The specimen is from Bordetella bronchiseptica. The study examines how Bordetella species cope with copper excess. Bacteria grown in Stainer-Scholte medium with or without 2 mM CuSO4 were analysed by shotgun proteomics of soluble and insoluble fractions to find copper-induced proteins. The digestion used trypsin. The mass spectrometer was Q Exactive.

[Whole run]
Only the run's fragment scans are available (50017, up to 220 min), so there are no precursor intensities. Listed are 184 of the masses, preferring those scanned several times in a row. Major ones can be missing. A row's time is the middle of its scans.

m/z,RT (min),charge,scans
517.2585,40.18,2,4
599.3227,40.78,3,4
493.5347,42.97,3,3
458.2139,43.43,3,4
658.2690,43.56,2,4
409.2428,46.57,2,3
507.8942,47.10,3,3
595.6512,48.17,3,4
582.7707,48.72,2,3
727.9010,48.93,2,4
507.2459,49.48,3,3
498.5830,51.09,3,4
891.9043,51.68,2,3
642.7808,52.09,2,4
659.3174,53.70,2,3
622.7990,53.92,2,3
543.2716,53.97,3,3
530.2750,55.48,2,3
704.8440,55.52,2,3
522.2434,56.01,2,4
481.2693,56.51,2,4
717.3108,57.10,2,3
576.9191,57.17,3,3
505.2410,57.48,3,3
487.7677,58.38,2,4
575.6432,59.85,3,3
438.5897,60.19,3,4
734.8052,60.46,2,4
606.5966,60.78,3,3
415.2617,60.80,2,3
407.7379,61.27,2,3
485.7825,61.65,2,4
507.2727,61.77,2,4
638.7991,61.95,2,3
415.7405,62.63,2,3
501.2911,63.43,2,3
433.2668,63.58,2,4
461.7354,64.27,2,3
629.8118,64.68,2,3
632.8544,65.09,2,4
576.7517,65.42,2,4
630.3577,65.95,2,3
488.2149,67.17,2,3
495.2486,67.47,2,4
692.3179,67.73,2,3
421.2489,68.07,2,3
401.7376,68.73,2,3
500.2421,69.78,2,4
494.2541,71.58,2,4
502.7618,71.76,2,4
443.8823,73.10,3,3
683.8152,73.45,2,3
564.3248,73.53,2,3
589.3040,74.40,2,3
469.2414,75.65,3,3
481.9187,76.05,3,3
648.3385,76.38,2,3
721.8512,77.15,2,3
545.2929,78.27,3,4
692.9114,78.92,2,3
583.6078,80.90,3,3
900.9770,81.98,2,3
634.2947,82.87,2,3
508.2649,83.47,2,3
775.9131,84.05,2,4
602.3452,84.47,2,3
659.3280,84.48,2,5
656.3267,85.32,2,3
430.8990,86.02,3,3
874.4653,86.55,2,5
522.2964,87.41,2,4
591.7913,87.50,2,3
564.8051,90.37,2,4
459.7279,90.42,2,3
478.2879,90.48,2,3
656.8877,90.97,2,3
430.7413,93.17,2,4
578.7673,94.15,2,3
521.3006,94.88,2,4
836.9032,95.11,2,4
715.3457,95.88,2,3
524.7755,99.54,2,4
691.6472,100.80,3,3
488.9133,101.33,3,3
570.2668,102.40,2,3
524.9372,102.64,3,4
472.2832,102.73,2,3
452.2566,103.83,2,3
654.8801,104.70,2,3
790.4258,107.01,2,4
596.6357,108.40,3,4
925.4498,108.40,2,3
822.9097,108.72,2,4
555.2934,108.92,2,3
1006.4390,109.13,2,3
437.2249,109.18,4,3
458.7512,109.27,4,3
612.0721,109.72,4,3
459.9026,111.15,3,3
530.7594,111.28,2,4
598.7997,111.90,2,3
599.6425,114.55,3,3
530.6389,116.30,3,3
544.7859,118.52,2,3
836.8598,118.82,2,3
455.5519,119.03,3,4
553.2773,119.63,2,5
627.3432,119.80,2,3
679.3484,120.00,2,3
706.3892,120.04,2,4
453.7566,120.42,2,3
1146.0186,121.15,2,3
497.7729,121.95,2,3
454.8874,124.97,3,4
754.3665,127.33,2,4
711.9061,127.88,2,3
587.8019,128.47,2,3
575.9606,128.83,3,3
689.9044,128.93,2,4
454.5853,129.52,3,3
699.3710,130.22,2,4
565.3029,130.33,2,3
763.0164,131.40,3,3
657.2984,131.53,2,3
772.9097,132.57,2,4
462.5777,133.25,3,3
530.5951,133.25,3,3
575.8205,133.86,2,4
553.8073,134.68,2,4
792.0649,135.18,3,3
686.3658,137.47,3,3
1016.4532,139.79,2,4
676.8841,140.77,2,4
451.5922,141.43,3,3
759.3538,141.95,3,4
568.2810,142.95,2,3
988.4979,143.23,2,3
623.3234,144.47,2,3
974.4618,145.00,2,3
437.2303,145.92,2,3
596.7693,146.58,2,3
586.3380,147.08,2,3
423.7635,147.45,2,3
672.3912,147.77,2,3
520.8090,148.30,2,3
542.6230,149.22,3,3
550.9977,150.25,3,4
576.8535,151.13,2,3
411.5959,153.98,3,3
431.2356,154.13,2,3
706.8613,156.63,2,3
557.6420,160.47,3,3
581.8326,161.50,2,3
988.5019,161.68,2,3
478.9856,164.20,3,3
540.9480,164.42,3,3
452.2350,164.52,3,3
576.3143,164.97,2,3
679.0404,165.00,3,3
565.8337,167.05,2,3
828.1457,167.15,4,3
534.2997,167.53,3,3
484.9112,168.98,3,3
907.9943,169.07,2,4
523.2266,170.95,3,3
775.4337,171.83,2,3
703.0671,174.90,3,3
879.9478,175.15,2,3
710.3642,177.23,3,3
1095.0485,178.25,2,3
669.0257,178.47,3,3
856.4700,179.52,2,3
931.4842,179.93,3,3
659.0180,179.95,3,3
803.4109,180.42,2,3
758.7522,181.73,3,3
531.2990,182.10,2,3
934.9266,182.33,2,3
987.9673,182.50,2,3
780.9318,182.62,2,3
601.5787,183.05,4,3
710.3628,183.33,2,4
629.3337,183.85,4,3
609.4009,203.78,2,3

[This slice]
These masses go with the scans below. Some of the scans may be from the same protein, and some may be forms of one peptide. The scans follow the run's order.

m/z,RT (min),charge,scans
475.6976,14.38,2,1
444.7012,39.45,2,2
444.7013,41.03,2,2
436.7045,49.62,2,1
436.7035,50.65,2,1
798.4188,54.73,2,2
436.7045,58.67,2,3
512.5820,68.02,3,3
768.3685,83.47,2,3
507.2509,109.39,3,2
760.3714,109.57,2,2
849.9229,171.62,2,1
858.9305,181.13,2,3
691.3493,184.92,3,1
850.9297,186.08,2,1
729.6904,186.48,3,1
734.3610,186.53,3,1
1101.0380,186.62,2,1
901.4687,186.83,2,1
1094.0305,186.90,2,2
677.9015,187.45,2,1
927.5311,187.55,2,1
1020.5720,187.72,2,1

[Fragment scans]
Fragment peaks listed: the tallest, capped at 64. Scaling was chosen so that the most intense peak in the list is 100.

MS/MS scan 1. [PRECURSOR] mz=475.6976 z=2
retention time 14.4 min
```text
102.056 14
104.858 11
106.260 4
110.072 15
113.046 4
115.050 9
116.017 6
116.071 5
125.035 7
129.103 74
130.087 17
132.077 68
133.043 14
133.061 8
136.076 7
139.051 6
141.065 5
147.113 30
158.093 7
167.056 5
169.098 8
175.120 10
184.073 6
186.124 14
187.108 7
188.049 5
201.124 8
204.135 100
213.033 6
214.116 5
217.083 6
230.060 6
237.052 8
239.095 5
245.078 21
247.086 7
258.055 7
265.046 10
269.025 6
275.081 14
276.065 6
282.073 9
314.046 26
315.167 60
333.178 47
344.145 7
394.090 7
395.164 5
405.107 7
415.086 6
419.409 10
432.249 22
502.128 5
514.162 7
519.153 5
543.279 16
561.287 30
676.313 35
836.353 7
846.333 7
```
Assigned peaks: 147.113: y1 +K; 204.135: y2 +G; 333.178: y3 +E; 432.249: y4 +V; 561.287: y5 +E; 676.313: y6 +D; 836.353: y7 +C(+57.02); 275.081: b2 +NC(+57.02); 519.153: b4 +DE; 129.103: y1-H2O; 130.087: y1-NH3; 186.124: y2-H2O; 187.108: y2-NH3; 315.167: y3-H2O; 543.279: y5-H2O; 258.055: b2-NH3; 502.128: b4-NH3; 247.086: a2; 217.083: internal DE-CO; 245.078: internal DE; 276.065: internal C(+57.02)D; 344.145: internal DEV; 405.107: internal C(+57.02)DE; 102.056: imm(E); 133.043: imm(C(cam))
ID: NC(+57.02)DEVEGK, 99%

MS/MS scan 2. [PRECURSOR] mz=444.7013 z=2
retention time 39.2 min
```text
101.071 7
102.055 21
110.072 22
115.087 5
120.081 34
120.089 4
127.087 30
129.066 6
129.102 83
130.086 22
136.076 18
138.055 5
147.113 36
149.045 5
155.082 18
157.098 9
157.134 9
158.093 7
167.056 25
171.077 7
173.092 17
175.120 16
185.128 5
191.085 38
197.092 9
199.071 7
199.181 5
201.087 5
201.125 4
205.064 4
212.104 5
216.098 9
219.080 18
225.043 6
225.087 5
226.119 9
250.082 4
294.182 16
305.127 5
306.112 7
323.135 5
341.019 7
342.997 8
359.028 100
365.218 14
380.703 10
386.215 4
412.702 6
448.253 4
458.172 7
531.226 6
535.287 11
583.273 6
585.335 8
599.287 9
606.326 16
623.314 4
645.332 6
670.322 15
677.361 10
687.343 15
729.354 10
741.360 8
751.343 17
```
Assigned peaks: 147.113: y1 +K; 294.182: y2 +F; 365.218: y3 +A; 599.287: y5 +SM(+15.99); 670.322: y6 +A; 741.360: y7 +A; 219.080: b2 +M(+15.99)A; 129.102: y1-H2O; 130.086: y1-NH3; 448.253: y4-CH4SO; 535.287: y5-CH4SO; 606.326: y6-CH4SO; 677.361: y7-CH4SO; 155.082: b2-CH4SO; 226.119: b3-CH4SO; 531.226: b6-CH4SO; 191.085: a2; 412.702: precursor-CH4SO++; 306.112: internal ASM(+15.99); 120.081: imm(F)
ID: M(+15.99)AASM(+15.99)AFK, 99%

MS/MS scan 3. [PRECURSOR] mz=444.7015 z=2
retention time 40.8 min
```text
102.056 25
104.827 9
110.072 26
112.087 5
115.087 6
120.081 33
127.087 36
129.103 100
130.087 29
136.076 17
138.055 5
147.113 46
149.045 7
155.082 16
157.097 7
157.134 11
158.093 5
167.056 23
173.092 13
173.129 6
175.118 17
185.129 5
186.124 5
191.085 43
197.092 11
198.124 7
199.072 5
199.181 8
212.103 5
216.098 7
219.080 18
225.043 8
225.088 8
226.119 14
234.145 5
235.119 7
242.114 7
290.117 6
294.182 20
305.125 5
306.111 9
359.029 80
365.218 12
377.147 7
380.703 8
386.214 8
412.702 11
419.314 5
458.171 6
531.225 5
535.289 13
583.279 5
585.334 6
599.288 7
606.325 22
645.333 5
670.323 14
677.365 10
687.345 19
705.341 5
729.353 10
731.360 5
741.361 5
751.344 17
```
Same precursor as scan 2, but 2 min later. Recurring here: scan 2's b2, y1, y2, y3, y5, y6 and y7.
Assigned peaks: 147.113: y1 +K; 294.182: y2 +F; 365.218: y3 +A; 599.288: y5 +SM(+15.99); 670.323: y6 +A; 741.361: y7 +A; 219.080: b2 +M(+15.99)A; 290.117: b3 +A; 377.147: b4 +S; 129.103: y1-H2O; 130.087: y1-NH3; 535.289: y5-CH4SO; 606.325: y6-CH4SO; 677.365: y7-CH4SO; 155.082: b2-CH4SO; 226.119: b3-CH4SO; 531.225: b6-CH4SO; 191.085: a2; 412.702: precursor-CH4SO++; 306.111: internal ASM(+15.99); 120.081: imm(F)
ID: M(+15.99)AASM(+15.99)AFK, 99%

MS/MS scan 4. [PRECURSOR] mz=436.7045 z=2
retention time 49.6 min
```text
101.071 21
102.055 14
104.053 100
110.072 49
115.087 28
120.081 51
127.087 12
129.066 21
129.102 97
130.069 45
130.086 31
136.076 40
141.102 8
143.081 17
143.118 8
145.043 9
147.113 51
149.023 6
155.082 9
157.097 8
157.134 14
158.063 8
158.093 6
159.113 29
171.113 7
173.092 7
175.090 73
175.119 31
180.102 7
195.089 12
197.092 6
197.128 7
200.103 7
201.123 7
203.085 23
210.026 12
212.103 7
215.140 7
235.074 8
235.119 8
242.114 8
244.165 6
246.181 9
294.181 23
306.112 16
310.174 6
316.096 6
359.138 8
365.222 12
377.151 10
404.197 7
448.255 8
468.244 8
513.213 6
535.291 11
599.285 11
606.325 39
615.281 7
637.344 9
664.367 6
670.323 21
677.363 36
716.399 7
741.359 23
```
Against scan 2, the neutral mass is about 15.99 Da lighter. Shared peaks include that scan's y1, y2, y3, y5, y6 and y7. Moved by the same mass: scan 2's b2 to 203.085.
Assigned peaks: 147.113: y1 +K; 294.181: y2 +F; 365.222: y3 +A; 599.285: y5 +SM(+15.99); 670.323: y6 +A; 741.359: y7 +A; 203.085: b2 +MA; 129.102: y1-H2O; 130.086: y1-NH3; 448.255: y4-CH4SO; 535.291: y5-CH4SO; 606.325: y6-CH4SO; 677.363: y7-CH4SO; 175.090: a2; 306.112: internal ASM(+15.99); 377.151: internal AASM(+15.99); 104.053: imm(M); 120.081: imm(F)
ID: MAASM(+15.99)AFK, 99%

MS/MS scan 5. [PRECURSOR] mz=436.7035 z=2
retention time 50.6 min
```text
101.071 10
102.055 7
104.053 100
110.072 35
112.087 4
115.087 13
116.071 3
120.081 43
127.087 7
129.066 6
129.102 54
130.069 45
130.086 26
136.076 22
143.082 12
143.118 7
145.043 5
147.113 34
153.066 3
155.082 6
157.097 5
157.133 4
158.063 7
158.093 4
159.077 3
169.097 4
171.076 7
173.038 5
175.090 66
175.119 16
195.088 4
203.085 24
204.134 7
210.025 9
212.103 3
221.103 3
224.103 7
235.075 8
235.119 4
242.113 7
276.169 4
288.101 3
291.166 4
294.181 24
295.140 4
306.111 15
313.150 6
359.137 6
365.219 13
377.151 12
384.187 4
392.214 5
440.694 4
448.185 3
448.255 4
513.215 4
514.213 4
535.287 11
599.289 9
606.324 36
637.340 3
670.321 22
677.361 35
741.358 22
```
Same precursor as scan 4. Recurring here: that scan's b2, y1, y2, y3, y5, y6 and y7.
Assigned peaks: 147.113: y1 +K; 294.181: y2 +F; 365.219: y3 +A; 599.289: y5 +SM(+15.99); 670.321: y6 +A; 741.358: y7 +A; 203.085: b2 +MA; 129.102: y1-H2O; 130.086: y1-NH3; 276.169: y2-H2O; 448.255: y4-CH4SO; 535.287: y5-CH4SO; 606.324: y6-CH4SO; 677.361: y7-CH4SO; 175.090: a2; 115.087: internal AA-CO; 143.082: internal AA; 159.077: internal AS; 235.075: internal SM(+15.99); 288.101: internal ASM(+15.99)-H2O; 306.111: internal ASM(+15.99); 377.151: internal AASM(+15.99); 104.053: imm(M); 120.081: imm(F)
ID: MAASM(+15.99)AFK, 99%

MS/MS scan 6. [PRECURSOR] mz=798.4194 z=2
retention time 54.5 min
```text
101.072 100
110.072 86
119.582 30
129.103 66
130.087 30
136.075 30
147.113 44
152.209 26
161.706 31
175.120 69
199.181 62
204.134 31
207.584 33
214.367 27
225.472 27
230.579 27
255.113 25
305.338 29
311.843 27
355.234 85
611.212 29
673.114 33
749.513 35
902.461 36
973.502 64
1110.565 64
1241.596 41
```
Assigned peaks: 147.113: y1 +K; 902.461: y7; 973.502: y8 +A; 1110.565: y9 +H; 1241.596: y10 +M; 355.234: b3 +LLQ; 129.103: y1-H2O; 130.087: y1-NH3; 199.181: a2; 101.072: imm(Q); 110.072: imm(H)
ID: LLQMHANNREEIK, 90%

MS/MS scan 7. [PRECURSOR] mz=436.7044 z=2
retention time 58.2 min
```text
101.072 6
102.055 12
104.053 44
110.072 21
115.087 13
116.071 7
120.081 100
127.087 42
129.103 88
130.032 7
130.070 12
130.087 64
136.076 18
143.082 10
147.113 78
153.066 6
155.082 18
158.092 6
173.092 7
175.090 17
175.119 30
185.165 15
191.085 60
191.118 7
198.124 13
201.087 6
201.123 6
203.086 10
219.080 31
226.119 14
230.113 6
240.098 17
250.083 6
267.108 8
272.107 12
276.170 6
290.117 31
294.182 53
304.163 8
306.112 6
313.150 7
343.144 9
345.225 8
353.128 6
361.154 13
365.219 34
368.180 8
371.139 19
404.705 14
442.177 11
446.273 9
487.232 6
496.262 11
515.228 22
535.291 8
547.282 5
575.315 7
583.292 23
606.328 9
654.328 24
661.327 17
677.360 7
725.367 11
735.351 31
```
The same precursor as scan 4, but 9 min later. A modification may sit on another residue here, which would move the fragments between the two sites. Recurring here: scan 4's y1, y2 and y3.
Assigned peaks: 147.113: y1 +K; 294.182: y2 +F; 365.219: y3 +A; 496.262: y4 +M; 583.292: y5 +S; 654.328: y6 +A; 725.367: y7 +A; 219.080: b2 +M(+15.99)A; 290.117: b3 +A; 129.103: y1-H2O; 130.087: y1-NH3; 276.170: y2-H2O; 155.082: b2-CH4SO; 226.119: b3-CH4SO; 272.107: b3-H2O; 313.150: b4-CH4SO; 515.228: b6-CH4SO; 191.085: a2; 404.705: precursor-CH4SO++; 115.087: internal AA-CO; 143.082: internal AA; 175.090: internal MA-CO; 203.086: internal MA; 230.113: internal AAS; 361.154: internal AASM; 104.053: imm(M); 120.081: imm(F)
ID: M(+15.99)AASMAFK, 99%

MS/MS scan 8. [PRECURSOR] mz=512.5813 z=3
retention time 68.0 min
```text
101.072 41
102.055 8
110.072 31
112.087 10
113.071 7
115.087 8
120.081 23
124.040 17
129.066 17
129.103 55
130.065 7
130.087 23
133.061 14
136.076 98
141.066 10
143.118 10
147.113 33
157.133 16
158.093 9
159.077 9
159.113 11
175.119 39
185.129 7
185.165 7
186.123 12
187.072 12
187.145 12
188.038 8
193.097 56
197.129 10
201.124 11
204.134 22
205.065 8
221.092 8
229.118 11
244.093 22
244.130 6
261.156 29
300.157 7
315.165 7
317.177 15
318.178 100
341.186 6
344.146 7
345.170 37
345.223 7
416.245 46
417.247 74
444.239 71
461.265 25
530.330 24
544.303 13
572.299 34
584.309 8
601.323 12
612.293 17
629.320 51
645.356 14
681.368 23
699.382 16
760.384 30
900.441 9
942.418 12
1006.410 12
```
Assigned peaks: 147.113: y1 +K; 204.134: y2 +G; 261.156: y3 +G; 318.178: y4 +G; 417.247: y5 +V; 530.330: y6 +I; 645.356: y7 +D; 760.384: y8 +D; 345.170: b3 +RGM; 444.239: b4 +V; 572.299: b5 +Q; 629.320: b6 +G; 315.165: b6++; 1006.410: b9 +M(+15.99)DD; 129.103: y1-H2O; 130.087: y1-NH3; 186.123: y2-H2O; 244.130: y3-NH3; 900.441: y10-CH4SO; 612.293: b6-NH3; 942.418: b9-CH4SO; 317.177: a3; 416.245: a4; 544.303: a5; 601.323: a6; 201.124: internal DI-CO; 205.065: internal GM(+15.99); 229.118: internal DI; 344.146: internal DDI; 101.072: imm(Q); 112.087: imm(R-NH3)
ID: RGMVQGM(+15.99)DDIVGGGK, 99%

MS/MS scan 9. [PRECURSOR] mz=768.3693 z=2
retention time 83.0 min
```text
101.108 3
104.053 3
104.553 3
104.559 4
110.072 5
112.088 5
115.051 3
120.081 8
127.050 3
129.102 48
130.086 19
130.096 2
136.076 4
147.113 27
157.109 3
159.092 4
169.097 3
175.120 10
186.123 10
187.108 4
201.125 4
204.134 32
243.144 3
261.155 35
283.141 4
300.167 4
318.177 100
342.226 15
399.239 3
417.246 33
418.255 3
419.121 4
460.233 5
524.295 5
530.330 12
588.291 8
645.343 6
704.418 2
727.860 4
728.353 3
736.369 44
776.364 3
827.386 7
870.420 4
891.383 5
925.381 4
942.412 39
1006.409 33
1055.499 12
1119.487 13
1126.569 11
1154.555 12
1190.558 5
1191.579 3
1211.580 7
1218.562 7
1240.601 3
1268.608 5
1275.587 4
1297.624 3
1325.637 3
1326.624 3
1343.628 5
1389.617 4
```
The same neutral mass as scan 8, at another charge, but 15 min later. A modification may sit on another residue here, which would move the fragments between the two sites. The peaks in common include that scan's b9, y1, y2, y3, y4, y5 and y6.
Assigned peaks: 147.113: y1 +K; 204.134: y2 +G; 261.155: y3 +G; 318.177: y4 +G; 417.246: y5 +V; 530.330: y6 +I; 460.233: b4; 588.291: b5 +Q; 891.383: b8 +GMD; 1006.409: b9 +D; 1119.487: b10 +I; 1218.562: b11 +V; 1275.587: b12 +G; 1389.617: b14 +GG; 129.102: y1-H2O; 130.086: y1-NH3; 186.123: y2-H2O; 187.108: y2-NH3; 243.144: y3-H2O; 300.167: y4-H2O; 524.295: b5-CH4SO; 827.386: b8-CH4SO; 942.412: b9-CH4SO; 1055.499: b10-CH4SO; 1211.580: b12-CH4SO; 1268.608: b13-CH4SO; 736.369: precursor-CH4SO++; 115.051: internal GG; 419.121: internal GMDD; 101.108: imm(K); 104.053: imm(M); 112.088: imm(R-NH3)
ID: RGM(+15.99)VQGMDDIVGGGK, 99%

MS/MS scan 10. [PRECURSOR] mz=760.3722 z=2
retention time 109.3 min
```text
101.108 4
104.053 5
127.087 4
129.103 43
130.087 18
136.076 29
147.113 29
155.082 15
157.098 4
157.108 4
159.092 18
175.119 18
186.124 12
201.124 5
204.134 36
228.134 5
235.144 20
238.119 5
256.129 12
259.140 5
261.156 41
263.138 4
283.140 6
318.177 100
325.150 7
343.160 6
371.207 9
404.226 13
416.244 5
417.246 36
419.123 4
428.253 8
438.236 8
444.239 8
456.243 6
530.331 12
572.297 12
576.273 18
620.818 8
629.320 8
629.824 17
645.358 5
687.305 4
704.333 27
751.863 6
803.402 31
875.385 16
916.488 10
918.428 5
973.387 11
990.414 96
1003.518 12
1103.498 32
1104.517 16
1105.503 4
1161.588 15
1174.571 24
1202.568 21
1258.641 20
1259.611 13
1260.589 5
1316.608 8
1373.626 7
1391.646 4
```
Against scan 8, the neutral mass is about 15.99 Da lighter. The peaks in common include scan 8's b6, y1, y2, y3, y4, y5, y6 and y7. Moved by the same mass: scan 8's b9 to 990.414.
Assigned peaks: 147.113: y1 +K; 204.134: y2 +G; 261.156: y3 +G; 318.177: y4 +G; 417.246: y5 +V; 530.331: y6 +I; 645.358: y7 +D; 444.239: b4; 572.297: b5 +Q; 629.320: b6 +G; 875.385: b8 +MD; 990.414: b9 +D; 1103.498: b10 +I; 1202.568: b11 +V; 1316.608: b13 +GG; 1373.626: b14 +G; 129.103: y1-H2O; 130.087: y1-NH3; 186.124: y2-H2O; 973.387: b9-NH3; 416.244: a4; 1174.571: a11; 751.863: precursor-NH3++; 157.098: internal VG; 228.134: internal VQ; 419.123: internal GMDD; 101.108: imm(K); 104.053: imm(M)
ID: RGMVQGMDDIVGGGK, 99%

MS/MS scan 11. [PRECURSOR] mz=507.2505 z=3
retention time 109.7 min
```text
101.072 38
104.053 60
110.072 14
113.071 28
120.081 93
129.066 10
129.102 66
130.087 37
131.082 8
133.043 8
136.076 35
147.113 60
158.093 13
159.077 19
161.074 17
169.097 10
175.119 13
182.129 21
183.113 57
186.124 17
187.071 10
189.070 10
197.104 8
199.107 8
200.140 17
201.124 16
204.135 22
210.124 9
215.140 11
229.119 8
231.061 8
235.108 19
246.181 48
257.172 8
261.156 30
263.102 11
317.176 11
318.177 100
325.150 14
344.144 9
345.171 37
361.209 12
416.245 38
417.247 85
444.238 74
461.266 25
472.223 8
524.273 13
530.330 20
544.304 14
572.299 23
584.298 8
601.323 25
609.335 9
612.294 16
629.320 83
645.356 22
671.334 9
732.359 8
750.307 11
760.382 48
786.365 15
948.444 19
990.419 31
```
Same neutral mass as scan 10, at another charge and at about the same time. The peaks in common include scan 10's b9, y1, y2, y3, y4, y5, y6 and y7.
Assigned peaks: 147.113: y1 +K; 204.135: y2 +G; 261.156: y3 +G; 131.082: y3++; 318.177: y4 +G; 417.247: y5 +V; 530.330: y6 +I; 645.356: y7 +D; 760.382: y8 +D; 948.444: y10 +GM; 345.171: b3 +RGM; 444.238: b4 +V; 572.299: b5 +Q; 629.320: b6 +G; 990.419: b9 +MDD; 129.102: y1-H2O; 130.087: y1-NH3; 186.124: y2-H2O; 197.104: b2-NH3; 612.294: b6-NH3; 317.176: a3; 416.245: a4; 544.304: a5; 601.323: a6; 161.074: internal GM-CO; 189.070: internal GM; 201.124: internal DI-CO; 229.119: internal DI; 231.061: internal DD; 344.144: internal DDI; 101.072: imm(Q); 104.053: imm(M)
ID: RGMVQGMDDIVGGGK, 99%

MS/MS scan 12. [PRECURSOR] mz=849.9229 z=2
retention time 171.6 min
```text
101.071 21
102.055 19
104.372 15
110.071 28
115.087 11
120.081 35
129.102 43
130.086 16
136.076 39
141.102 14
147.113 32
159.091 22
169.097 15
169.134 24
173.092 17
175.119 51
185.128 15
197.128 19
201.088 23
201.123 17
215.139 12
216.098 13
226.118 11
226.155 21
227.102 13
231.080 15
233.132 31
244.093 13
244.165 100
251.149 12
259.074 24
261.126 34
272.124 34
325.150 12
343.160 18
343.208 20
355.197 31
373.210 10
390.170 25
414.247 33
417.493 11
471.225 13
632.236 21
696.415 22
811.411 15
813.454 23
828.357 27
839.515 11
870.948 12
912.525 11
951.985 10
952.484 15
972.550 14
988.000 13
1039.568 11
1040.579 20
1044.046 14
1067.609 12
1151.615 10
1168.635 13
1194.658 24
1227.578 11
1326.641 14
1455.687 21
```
Assigned peaks: 147.113: y1 +K; 244.165: y2 +P; 373.210: y3 +E; 1067.609: y10; 259.074: b2 +M(+15.99)E(-18.01); 632.236: b5 +FPE; 828.357: b7 +PV; 1227.578: b11; 1326.641: b12 +V; 1455.687: b13 +E; 129.102: y1-H2O; 130.086: y1-NH3; 226.155: y2-H2O; 355.197: y3-H2O; 231.080: a2; 471.225: internal FPEP; 101.071: imm(Q); 102.055: imm(E); 120.081: imm(F)
ID: M(+15.99)E(-18.01)FPEPVISQAVEPK, 85%; M(+15.99)EFPE(-18.01)PVISQAVEPK, 5%

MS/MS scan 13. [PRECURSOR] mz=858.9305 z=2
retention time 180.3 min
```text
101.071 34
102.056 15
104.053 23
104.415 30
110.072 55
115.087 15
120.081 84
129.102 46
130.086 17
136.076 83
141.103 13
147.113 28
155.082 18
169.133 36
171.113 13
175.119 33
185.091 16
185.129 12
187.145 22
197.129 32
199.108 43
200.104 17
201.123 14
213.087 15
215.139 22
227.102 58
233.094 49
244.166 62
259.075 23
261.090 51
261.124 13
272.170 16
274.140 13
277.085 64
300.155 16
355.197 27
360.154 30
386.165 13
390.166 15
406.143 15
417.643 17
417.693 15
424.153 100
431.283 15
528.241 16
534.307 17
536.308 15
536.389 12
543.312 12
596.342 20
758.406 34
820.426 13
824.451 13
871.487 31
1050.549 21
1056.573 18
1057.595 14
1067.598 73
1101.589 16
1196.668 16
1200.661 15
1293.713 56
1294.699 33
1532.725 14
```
Compared with scan 12, the neutral mass is about 18.02 Da heavier. Recurring here: scan 12's y1, y2 and y10. Shifted by that mass: scan 12's b2 to 277.085.
Assigned peaks: 147.113: y1 +K; 244.166: y2 +P; 543.312: y5 +AVE; 758.406: y7 +SQ; 871.487: y8 +I; 1067.598: y10 +PV; 534.307: y10++; 1196.668: y11 +E; 1293.713: y12 +P; 277.085: b2 +M(+15.99)E; 424.153: b3 +F; 129.102: y1-H2O; 130.086: y1-NH3; 355.197: y3-H2O; 213.087: b2-CH4SO; 259.075: b2-H2O; 360.154: b3-CH4SO; 406.143: b3-H2O; 300.155: internal AVE; 536.308: internal PEPVI; 596.342: internal PVISQA; 101.071: imm(Q); 102.056: imm(E); 104.053: imm(M); 120.081: imm(F)
ID: M(+15.99)EFPEPVISQAVEPK, 99%

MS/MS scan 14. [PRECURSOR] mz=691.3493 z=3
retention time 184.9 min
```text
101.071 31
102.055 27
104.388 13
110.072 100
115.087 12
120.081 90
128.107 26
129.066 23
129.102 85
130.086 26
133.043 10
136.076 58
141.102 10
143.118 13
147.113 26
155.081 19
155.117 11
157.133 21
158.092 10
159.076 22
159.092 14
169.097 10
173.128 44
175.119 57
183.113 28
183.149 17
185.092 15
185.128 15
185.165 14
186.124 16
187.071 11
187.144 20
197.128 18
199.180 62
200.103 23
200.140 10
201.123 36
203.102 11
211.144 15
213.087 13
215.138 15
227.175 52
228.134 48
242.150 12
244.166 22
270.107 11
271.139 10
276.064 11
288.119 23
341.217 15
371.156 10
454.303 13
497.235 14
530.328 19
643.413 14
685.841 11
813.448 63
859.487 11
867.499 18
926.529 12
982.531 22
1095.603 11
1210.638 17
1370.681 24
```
Assigned peaks: 175.119: y1 +R; 530.328: y4 +LLE; 643.413: y5 +I; 867.499: y7 +SH; 982.531: y8 +D; 1095.603: y9 +I; 1210.638: y10 +D; 1370.681: y11 +C(+57.02); 685.841: y11++; 201.123: b2 +VT; 158.092: y1-NH3; 183.113: b2-H2O; 173.128: a2; 270.107: internal TGE-H2O; 288.119: internal TGE; 102.055: imm(E); 110.072: imm(H); 133.043: imm(C(cam))
ID: VTTGETLC(+57.02)DIDSHILLER, 99%

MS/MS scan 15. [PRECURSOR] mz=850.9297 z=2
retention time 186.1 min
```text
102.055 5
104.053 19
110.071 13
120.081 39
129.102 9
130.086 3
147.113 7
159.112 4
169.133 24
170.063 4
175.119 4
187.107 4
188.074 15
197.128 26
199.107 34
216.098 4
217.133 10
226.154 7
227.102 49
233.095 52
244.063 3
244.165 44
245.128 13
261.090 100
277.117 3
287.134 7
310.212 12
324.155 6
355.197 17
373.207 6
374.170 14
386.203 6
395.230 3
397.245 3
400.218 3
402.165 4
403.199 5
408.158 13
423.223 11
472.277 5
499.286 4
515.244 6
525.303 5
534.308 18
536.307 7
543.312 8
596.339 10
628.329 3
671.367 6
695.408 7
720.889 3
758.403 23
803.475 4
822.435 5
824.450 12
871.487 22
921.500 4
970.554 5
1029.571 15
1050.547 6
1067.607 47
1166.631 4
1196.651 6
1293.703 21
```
Compared with scan 13, this peptide measures about 16.00 Da lighter. The peaks in common include scan 13's y2, y5, y7, y8, y10, y10++, y11 and y12. Shifted by that mass: scan 13's b2 to 261.090, b3 to 408.158.
Assigned peaks: 147.113: y1 +K; 244.165: y2 +P; 373.207: y3 +E; 472.277: y4 +V; 543.312: y5 +A; 671.367: y6 +Q; 758.403: y7 +S; 871.487: y8 +I; 970.554: y9 +V; 1067.607: y10 +P; 534.308: y10++; 1196.651: y11 +E; 1293.703: y12 +P; 720.889: y13++ +F; 261.090: b2 +ME; 408.158: b3 +F; 129.102: y1-H2O; 130.086: y1-NH3; 226.154: y2-H2O; 355.197: y3-H2O; 525.303: y5-H2O; 233.095: a2; 169.133: internal PV-CO; 197.128: internal PV; 199.107: internal PE-CO; 216.098: internal SQ; 217.133: internal FP-CO; 227.102: internal PE; 245.128: internal FP; 277.117: internal EF; 287.134: internal SQA; 310.212: internal PVI; 324.155: internal PEP; 374.170: internal EFP; 386.203: internal SQAV; 397.245: internal PVIS; 400.218: internal ISQA; 423.223: internal PEPV; 536.307: internal PEPVI; 596.339: internal PVISQA; 102.055: imm(E); 104.053: imm(M); 120.081: imm(F)
ID: MEFPEPVISQAVEPK, 99%

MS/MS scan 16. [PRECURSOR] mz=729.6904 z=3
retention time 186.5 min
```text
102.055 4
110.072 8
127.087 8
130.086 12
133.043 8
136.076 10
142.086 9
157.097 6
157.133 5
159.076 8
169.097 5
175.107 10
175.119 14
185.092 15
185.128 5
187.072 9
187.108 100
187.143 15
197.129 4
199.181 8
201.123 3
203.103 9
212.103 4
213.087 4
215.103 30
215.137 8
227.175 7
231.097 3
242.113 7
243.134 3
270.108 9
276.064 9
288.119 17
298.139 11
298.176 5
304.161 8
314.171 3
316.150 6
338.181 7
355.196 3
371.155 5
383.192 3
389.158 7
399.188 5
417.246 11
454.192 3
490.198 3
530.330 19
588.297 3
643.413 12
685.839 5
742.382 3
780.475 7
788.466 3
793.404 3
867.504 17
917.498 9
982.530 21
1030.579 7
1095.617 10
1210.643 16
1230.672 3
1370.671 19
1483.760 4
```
Relative to scan 14, the neutral mass is about 115.02 Da heavier. Shared peaks include scan 14's y4, y5, y7, y8, y9, y10, y11 and y11++. Moved by the same mass: scan 14's b2 to 316.150 (b3 here).
Assigned peaks: 175.119: y1 +R; 304.161: y2 +E; 417.246: y3 +L; 530.330: y4 +L; 643.413: y5 +I; 780.475: y6 +H; 867.504: y7 +S; 982.530: y8 +D; 1095.617: y9 +I; 1210.643: y10 +D; 1370.671: y11 +C(+57.02); 685.839: y11++; 1483.760: y12 +L; 742.382: y12++; 215.103: b2 +DV; 316.150: b3 +T; 298.139: b3-H2O; 399.188: b4-H2O; 187.108: a2; 159.076: internal TG; 175.107: internal TT-CO; 185.092: internal TT-H2O; 187.072: internal GE; 187.143: internal TL-CO; 197.129: internal TL-H2O; 199.181: internal IL-CO; 201.123: internal VT; 203.103: internal TT; 213.087: internal ET-H2O; 215.137: internal TL; 227.175: internal IL; 231.097: internal ET; 243.134: internal LE; 270.108: internal TGE-H2O; 276.064: internal C(+57.02)D; 288.119: internal TGE; 338.181: internal SHI; 490.198: internal TLC(+57.02)D; 102.055: imm(E); 110.072: imm(H); 133.043: imm(C(cam))
ID: DVTTGETLC(+57.02)DIDSHILLER, 99%

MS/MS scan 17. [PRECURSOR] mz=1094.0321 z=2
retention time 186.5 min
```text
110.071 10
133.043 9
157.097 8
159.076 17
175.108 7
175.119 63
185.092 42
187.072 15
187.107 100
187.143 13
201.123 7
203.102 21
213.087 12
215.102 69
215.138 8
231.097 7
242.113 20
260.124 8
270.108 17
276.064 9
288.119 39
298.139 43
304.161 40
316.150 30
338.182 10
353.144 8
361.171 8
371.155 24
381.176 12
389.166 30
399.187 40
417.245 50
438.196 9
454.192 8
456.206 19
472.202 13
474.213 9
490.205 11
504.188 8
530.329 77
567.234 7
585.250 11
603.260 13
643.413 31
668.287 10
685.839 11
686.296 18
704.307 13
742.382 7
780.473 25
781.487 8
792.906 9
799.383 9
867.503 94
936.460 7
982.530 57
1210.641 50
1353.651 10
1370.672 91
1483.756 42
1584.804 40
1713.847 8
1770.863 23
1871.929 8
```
Same neutral mass as scan 16, at another charge and at about the same time. Shared peaks include that scan's y6, y7, y8, y10, y11, y11++, y12 and y12++.
Assigned peaks: 175.119: y1 +R; 304.161: y2 +E; 417.245: y3 +L; 530.329: y4 +L; 643.413: y5 +I; 780.473: y6 +H; 867.503: y7 +S; 982.530: y8 +D; 1210.641: y10 +DI; 1370.672: y11 +C(+57.02); 685.839: y11++; 1483.756: y12 +L; 742.382: y12++; 1584.804: y13 +T; 792.906: y13++; 1713.847: y14 +E; 1770.863: y15 +G; 1871.929: y16 +T; 936.460: y16++; 215.102: b2 +DV; 316.150: b3 +T; 603.260: b6 +TGE; 704.307: b7 +T; 1353.651: y11-NH3; 298.139: b3-H2O; 399.187: b4-H2O; 456.206: b5-H2O; 585.250: b6-H2O; 686.296: b7-H2O; 799.383: b8-H2O; 187.107: a2; 159.076: internal TG; 175.108: internal TT-CO; 185.092: internal TT-H2O; 187.072: internal GE; 187.143: internal TL-CO; 201.123: internal VT; 203.102: internal TT; 213.087: internal ET-H2O; 215.138: internal TL; 231.097: internal ET; 242.113: internal TTG-H2O; 260.124: internal TTG; 270.108: internal TGE-H2O; 276.064: internal C(+57.02)D; 288.119: internal TGE; 338.182: internal SHI; 389.166: internal TTGE; 110.071: imm(H); 133.043: imm(C(cam))
ID: DVTTGETLC(+57.02)DIDSHILLER, 99%

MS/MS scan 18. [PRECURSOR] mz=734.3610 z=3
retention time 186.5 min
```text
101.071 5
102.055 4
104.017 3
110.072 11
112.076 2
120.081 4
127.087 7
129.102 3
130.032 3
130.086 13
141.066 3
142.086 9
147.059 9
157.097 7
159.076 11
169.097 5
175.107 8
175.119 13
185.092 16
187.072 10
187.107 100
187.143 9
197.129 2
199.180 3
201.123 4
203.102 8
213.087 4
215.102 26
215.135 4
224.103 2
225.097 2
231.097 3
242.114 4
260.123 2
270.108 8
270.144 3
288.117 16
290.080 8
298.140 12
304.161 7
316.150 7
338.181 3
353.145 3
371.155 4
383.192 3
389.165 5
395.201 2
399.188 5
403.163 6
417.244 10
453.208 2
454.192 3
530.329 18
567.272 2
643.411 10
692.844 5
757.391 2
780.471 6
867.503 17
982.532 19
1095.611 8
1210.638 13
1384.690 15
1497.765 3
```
Relative to scan 17, this peptide measures about 14.01 Da heavier. Shared peaks include scan 17's y2, y3, y4, y5, y6, y7, y8 and y10. Shifted by that mass, divided by the ion's charge: that scan's y11 to 1384.690, y11++ to 692.844, y12 to 1497.765.
Assigned peaks: 175.119: y1 +R; 304.161: y2 +E; 417.244: y3 +L; 530.329: y4 +L; 643.411: y5 +I; 780.471: y6 +H; 867.503: y7 +S; 982.532: y8 +D; 1095.611: y9 +I; 1210.638: y10 +D; 1384.690: y11 +C(+71.04); 692.844: y11++; 1497.765: y12 +L; 215.102: b2 +DV; 316.150: b3 +T; 298.140: b3-H2O; 399.188: b4-H2O; 187.107: a2; 141.066: internal TG-H2O; 159.076: internal TG; 175.107: internal TT-CO; 185.092: internal TT-H2O; 187.072: internal GE; 201.123: internal VT; 203.102: internal TT; 213.087: internal ET-H2O; 225.097: internal SH; 231.097: internal ET; 242.114: internal TTG-H2O; 260.123: internal TTG; 270.108: internal TGE-H2O; 288.117: internal TGE; 290.080: internal C(+71.04)D; 338.181: internal SHI; 389.165: internal TTGE; 403.163: internal LC(+71.04)D; 453.208: internal IDSH; 102.055: imm(E); 110.072: imm(H)
ID: DVTTGETLC(+71.04)DIDSHILLER, 90%

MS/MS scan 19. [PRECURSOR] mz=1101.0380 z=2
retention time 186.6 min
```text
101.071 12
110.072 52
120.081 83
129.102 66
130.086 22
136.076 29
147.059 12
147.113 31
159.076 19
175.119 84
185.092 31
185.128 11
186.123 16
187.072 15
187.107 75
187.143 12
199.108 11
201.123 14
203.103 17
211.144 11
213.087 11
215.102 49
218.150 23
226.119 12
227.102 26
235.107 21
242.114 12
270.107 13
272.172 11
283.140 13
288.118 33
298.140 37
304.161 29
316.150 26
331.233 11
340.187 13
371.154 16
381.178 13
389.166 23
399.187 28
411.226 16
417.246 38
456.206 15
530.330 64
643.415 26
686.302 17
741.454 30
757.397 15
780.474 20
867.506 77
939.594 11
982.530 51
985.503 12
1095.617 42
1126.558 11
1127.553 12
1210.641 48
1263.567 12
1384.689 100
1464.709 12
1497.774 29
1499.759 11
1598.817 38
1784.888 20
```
The same neutral mass as scan 18, in a different charge state and at about the same time. The peaks in common include scan 18's y5, y6, y7, y8, y9, y10, y11 and y12.
Assigned peaks: 175.119: y1 +R; 304.161: y2 +E; 417.246: y3 +L; 530.330: y4 +L; 643.415: y5 +I; 780.474: y6 +H; 867.506: y7 +S; 982.530: y8 +D; 1095.617: y9 +I; 1210.641: y10 +D; 1384.689: y11 +C(+71.04); 1497.774: y12 +L; 1598.817: y13 +T; 1784.888: y15 +GE; 215.102: b2 +DV; 316.150: b3 +T; 298.140: b3-H2O; 399.187: b4-H2O; 456.206: b5-H2O; 686.302: b7-H2O; 187.107: a2; 159.076: internal TG; 185.092: internal TT-H2O; 187.072: internal GE; 201.123: internal VT; 203.103: internal TT; 270.107: internal TGE-H2O; 288.118: internal TGE; 389.166: internal TTGE; 110.072: imm(H)
ID: DVTTGETLC(+71.04)DIDSHILLER, 90%

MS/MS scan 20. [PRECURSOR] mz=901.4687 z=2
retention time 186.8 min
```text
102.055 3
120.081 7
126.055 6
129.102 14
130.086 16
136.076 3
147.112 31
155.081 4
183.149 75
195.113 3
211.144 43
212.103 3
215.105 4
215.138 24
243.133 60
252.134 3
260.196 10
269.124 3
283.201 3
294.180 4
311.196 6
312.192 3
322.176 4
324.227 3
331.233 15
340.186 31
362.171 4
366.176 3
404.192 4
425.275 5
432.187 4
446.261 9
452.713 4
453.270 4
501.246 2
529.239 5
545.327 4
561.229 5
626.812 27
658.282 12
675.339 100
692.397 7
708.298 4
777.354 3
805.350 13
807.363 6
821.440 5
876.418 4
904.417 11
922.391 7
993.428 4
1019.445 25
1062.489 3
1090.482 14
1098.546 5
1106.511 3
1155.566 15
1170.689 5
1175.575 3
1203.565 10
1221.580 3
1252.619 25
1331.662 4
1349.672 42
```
Assigned peaks: 147.112: y1 +K; 260.196: y2 +I; 331.233: y3 +A; 446.261: y4 +D; 545.327: y5 +V; 692.397: y6 +F; 821.440: y7 +E; 1098.546: y10 +GGY; 1155.566: y11 +G; 1252.619: y12 +P; 626.812: y12++; 1349.672: y13 +P; 675.339: y13++; 243.133: b2 +LE; 340.186: b3 +P; 453.270: b4 +L; 129.102: y1-H2O; 130.086: y1-NH3; 1331.662: y13-H2O; 322.176: b3-H2O; 215.138: a2; 312.192: a3; 425.275: a4; 155.081: internal PG; 183.149: internal PL-CO; 195.113: internal PP; 211.144: internal PL; 212.103: internal PGG; 252.134: internal PPG; 269.124: internal PGGG; 362.171: internal FVD; 366.176: internal PPGGG; 432.187: internal PGGGY; 529.239: internal PPGGGY; 561.229: internal PGGGYE; 102.055: imm(E); 120.081: imm(F); 136.076: imm(Y)
ID: LEPLPPGGGYEFVDAIK, 99%

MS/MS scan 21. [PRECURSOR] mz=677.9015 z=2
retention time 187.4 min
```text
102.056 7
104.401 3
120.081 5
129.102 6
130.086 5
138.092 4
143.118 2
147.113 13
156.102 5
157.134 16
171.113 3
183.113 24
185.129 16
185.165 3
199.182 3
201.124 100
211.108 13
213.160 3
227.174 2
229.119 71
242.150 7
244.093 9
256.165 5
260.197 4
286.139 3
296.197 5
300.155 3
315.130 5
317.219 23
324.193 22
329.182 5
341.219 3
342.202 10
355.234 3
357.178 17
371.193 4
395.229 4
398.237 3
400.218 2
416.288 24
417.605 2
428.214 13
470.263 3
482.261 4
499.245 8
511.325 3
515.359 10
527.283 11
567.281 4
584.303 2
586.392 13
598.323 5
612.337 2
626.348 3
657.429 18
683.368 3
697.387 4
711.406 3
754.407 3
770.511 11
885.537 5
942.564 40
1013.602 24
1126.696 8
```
Assigned peaks: 147.113: y1 +K; 260.197: y2 +L; 317.219: y3 +G; 416.288: y4 +V; 515.359: y5 +V; 586.392: y6 +A; 657.429: y7 +A; 770.511: y8 +I; 885.537: y9 +D; 942.564: y10 +G; 1013.602: y11 +A; 1126.696: y12 +L; 229.119: b2 +EV; 342.202: b3 +L; 470.263: b5 +AG; 129.102: y1-H2O; 130.086: y1-NH3; 211.108: b2-H2O; 324.193: b3-H2O; 395.229: b4-H2O; 567.281: b6-H2O; 102.056: a1; 201.124: a2; 143.118: internal AV-CO; 157.134: internal LA-CO; 171.113: internal AV; 185.129: internal LA; 185.165: internal VL-CO; 213.160: internal VL; 242.150: internal LAG; 244.093: internal AGD; 256.165: internal IAA; 286.139: internal GDI; 300.155: internal DIA; 341.219: internal VLAG; 355.234: internal IAAV; 357.178: internal LAGD; 371.193: internal DIAA
ID: EVLAGDIAAVVGLK, 99%

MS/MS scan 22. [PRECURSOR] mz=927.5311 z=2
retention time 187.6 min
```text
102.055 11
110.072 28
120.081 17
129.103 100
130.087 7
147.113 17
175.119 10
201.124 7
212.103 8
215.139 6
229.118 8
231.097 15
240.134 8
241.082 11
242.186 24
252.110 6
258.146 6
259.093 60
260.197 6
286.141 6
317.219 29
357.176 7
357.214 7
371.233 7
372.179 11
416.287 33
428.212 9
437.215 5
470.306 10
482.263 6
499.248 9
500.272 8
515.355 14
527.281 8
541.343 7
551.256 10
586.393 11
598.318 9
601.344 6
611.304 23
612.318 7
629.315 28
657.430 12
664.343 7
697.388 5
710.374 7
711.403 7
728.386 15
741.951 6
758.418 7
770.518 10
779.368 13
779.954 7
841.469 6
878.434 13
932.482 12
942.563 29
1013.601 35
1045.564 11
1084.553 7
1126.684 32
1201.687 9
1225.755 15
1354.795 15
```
Relative to scan 21, this peptide measures about 499.26 Da heavier. Shared peaks include scan 21's y4, y5, y6, y7, y8, y10, y11 and y12. Moved by the same mass: that scan's b2 to 728.386 (b6 here), b3 to 841.469 (b7 here).
Assigned peaks: 147.113: y1 +K; 260.197: y2 +L; 317.219: y3 +G; 416.287: y4 +V; 515.355: y5 +V; 586.393: y6 +A; 657.430: y7 +A; 770.518: y8 +I; 942.563: y10 +GD; 1013.601: y11 +A; 1126.684: y12 +L; 1225.755: y13 +V; 1354.795: y14 +E; 741.951: y15++ +K; 259.093: b2 +EE; 372.179: b3 +I; 500.272: b4 +K; 629.315: b5 +E; 728.386: b6 +V; 841.469: b7 +L; 1084.553: b10 +AGD; 129.103: y1-H2O; 130.087: y1-NH3; 242.186: y2-H2O; 241.082: b2-H2O; 482.263: b4-H2O; 611.304: b5-H2O; 710.374: b6-H2O; 102.055: a1; 231.097: a2; 201.124: internal EV-CO; 229.118: internal EV; 240.134: internal KE-H2O; 258.146: internal KE; 286.141: internal GDI; 357.176: internal LAGD; 357.214: internal KEV
ID: EEIKEVLAGDIAAVVGLK, 99%

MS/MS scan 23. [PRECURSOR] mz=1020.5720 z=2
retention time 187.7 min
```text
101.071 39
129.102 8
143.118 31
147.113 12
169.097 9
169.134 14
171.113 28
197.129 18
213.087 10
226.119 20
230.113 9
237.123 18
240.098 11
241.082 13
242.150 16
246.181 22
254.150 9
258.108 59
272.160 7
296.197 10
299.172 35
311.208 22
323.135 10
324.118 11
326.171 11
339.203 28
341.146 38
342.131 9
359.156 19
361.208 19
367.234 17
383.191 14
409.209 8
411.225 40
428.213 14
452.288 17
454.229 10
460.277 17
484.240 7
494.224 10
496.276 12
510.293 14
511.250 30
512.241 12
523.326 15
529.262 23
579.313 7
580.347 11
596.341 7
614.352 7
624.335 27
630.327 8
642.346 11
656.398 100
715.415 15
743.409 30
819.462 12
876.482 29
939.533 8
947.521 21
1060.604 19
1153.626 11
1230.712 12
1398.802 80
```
Assigned peaks: 147.113: y1 +K; 246.181: y2 +V; 361.208: y3 +D; 460.277: y4 +V; 656.398: y6 +PV; 819.462: y7 +Y; 876.482: y8 +G; 947.521: y9 +A; 1060.604: y10 +L; 1230.712: y12 +GI; 1398.802: y14 +PA; 171.113: b2 +GI; 299.172: b3 +Q; 428.213: b4 +E; 529.262: b5 +T; 642.346: b6 +L; 129.102: y1-H2O; 511.250: b5-H2O; 512.241: b5-NH3; 624.335: b6-H2O; 143.118: a2; 614.352: a6; 169.097: internal PA; 169.134: internal PV-CO; 197.129: internal PV; 226.119: internal PAG; 230.113: internal QE-CO; 240.098: internal QE-H2O; 242.150: internal IQ; 258.108: internal QE; 296.197: internal PVV; 339.203: internal LPAG; 341.146: internal QET-H2O; 359.156: internal QET; 411.225: internal PVVD; 452.288: internal PAGIL; 510.293: internal PVVDV; 523.326: internal PAGILA; 101.071: imm(Q)
ID: GIQETLPAGILAGYPVVDVK, 99%

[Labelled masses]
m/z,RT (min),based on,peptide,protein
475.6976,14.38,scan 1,NC(+57.02)DEVEGK,fusA1
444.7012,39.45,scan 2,M(+15.99)AASM(+15.99)AFK,fusA1 (or a close relative)
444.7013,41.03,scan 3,M(+15.99)AASM(+15.99)AFK,fusA1 (or a close relative)
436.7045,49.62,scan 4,MAASM(+15.99)AFK,fusA1 (or a close relative)
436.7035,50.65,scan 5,MAASM(+15.99)AFK,fusA1 (or a close relative)
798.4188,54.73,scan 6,LLQMHANNREEIK,fusA1
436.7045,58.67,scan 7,M(+15.99)AASMAFK,fusA1 (or a close relative)
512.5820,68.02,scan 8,RGMVQGM(+15.99)DDIVGGGK,fusA1
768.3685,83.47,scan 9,RGM(+15.99)VQGMDDIVGGGK,fusA1
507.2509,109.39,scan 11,RGMVQGMDDIVGGGK,fusA1
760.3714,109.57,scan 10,RGMVQGMDDIVGGGK,fusA1
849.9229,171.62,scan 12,M(+15.99)E(-18.01)FPEPVISQAVEPK (site uncertain),fusA1
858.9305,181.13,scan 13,M(+15.99)EFPEPVISQAVEPK,fusA1
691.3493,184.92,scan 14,VTTGETLC(+57.02)DIDSHILLER,fusA1
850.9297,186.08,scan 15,MEFPEPVISQAVEPK,fusA1
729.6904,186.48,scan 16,DVTTGETLC(+57.02)DIDSHILLER,fusA1
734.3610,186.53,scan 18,DVTTGETLC(+71.04)DIDSHILLER,fusA1
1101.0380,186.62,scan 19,DVTTGETLC(+71.04)DIDSHILLER,fusA1
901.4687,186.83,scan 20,LEPLPPGGGYEFVDAIK,fusA1
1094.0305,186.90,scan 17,DVTTGETLC(+57.02)DIDSHILLER,fusA1
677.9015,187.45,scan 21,EVLAGDIAAVVGLK,fusA1
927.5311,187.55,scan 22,EEIKEVLAGDIAAVVGLK,fusA1
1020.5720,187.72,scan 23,GIQETLPAGILAGYPVVDVK,fusA1

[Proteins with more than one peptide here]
- Scans 1, 2, 3, 4, 5, 6, 7, 8, 9, 10, 11, 12, 13, 14, 15, 16, 17, 18, 19, 20, 21, 22 and 23: 11 peptides of Elongation factor G 1 (fusA1, Q7WRC7). These scans cover residues 361-421, 495-502, 520-536, 551-570, 590-597 and 634-648 of its 700 residues. 1 of the peptides could also come from a close relative.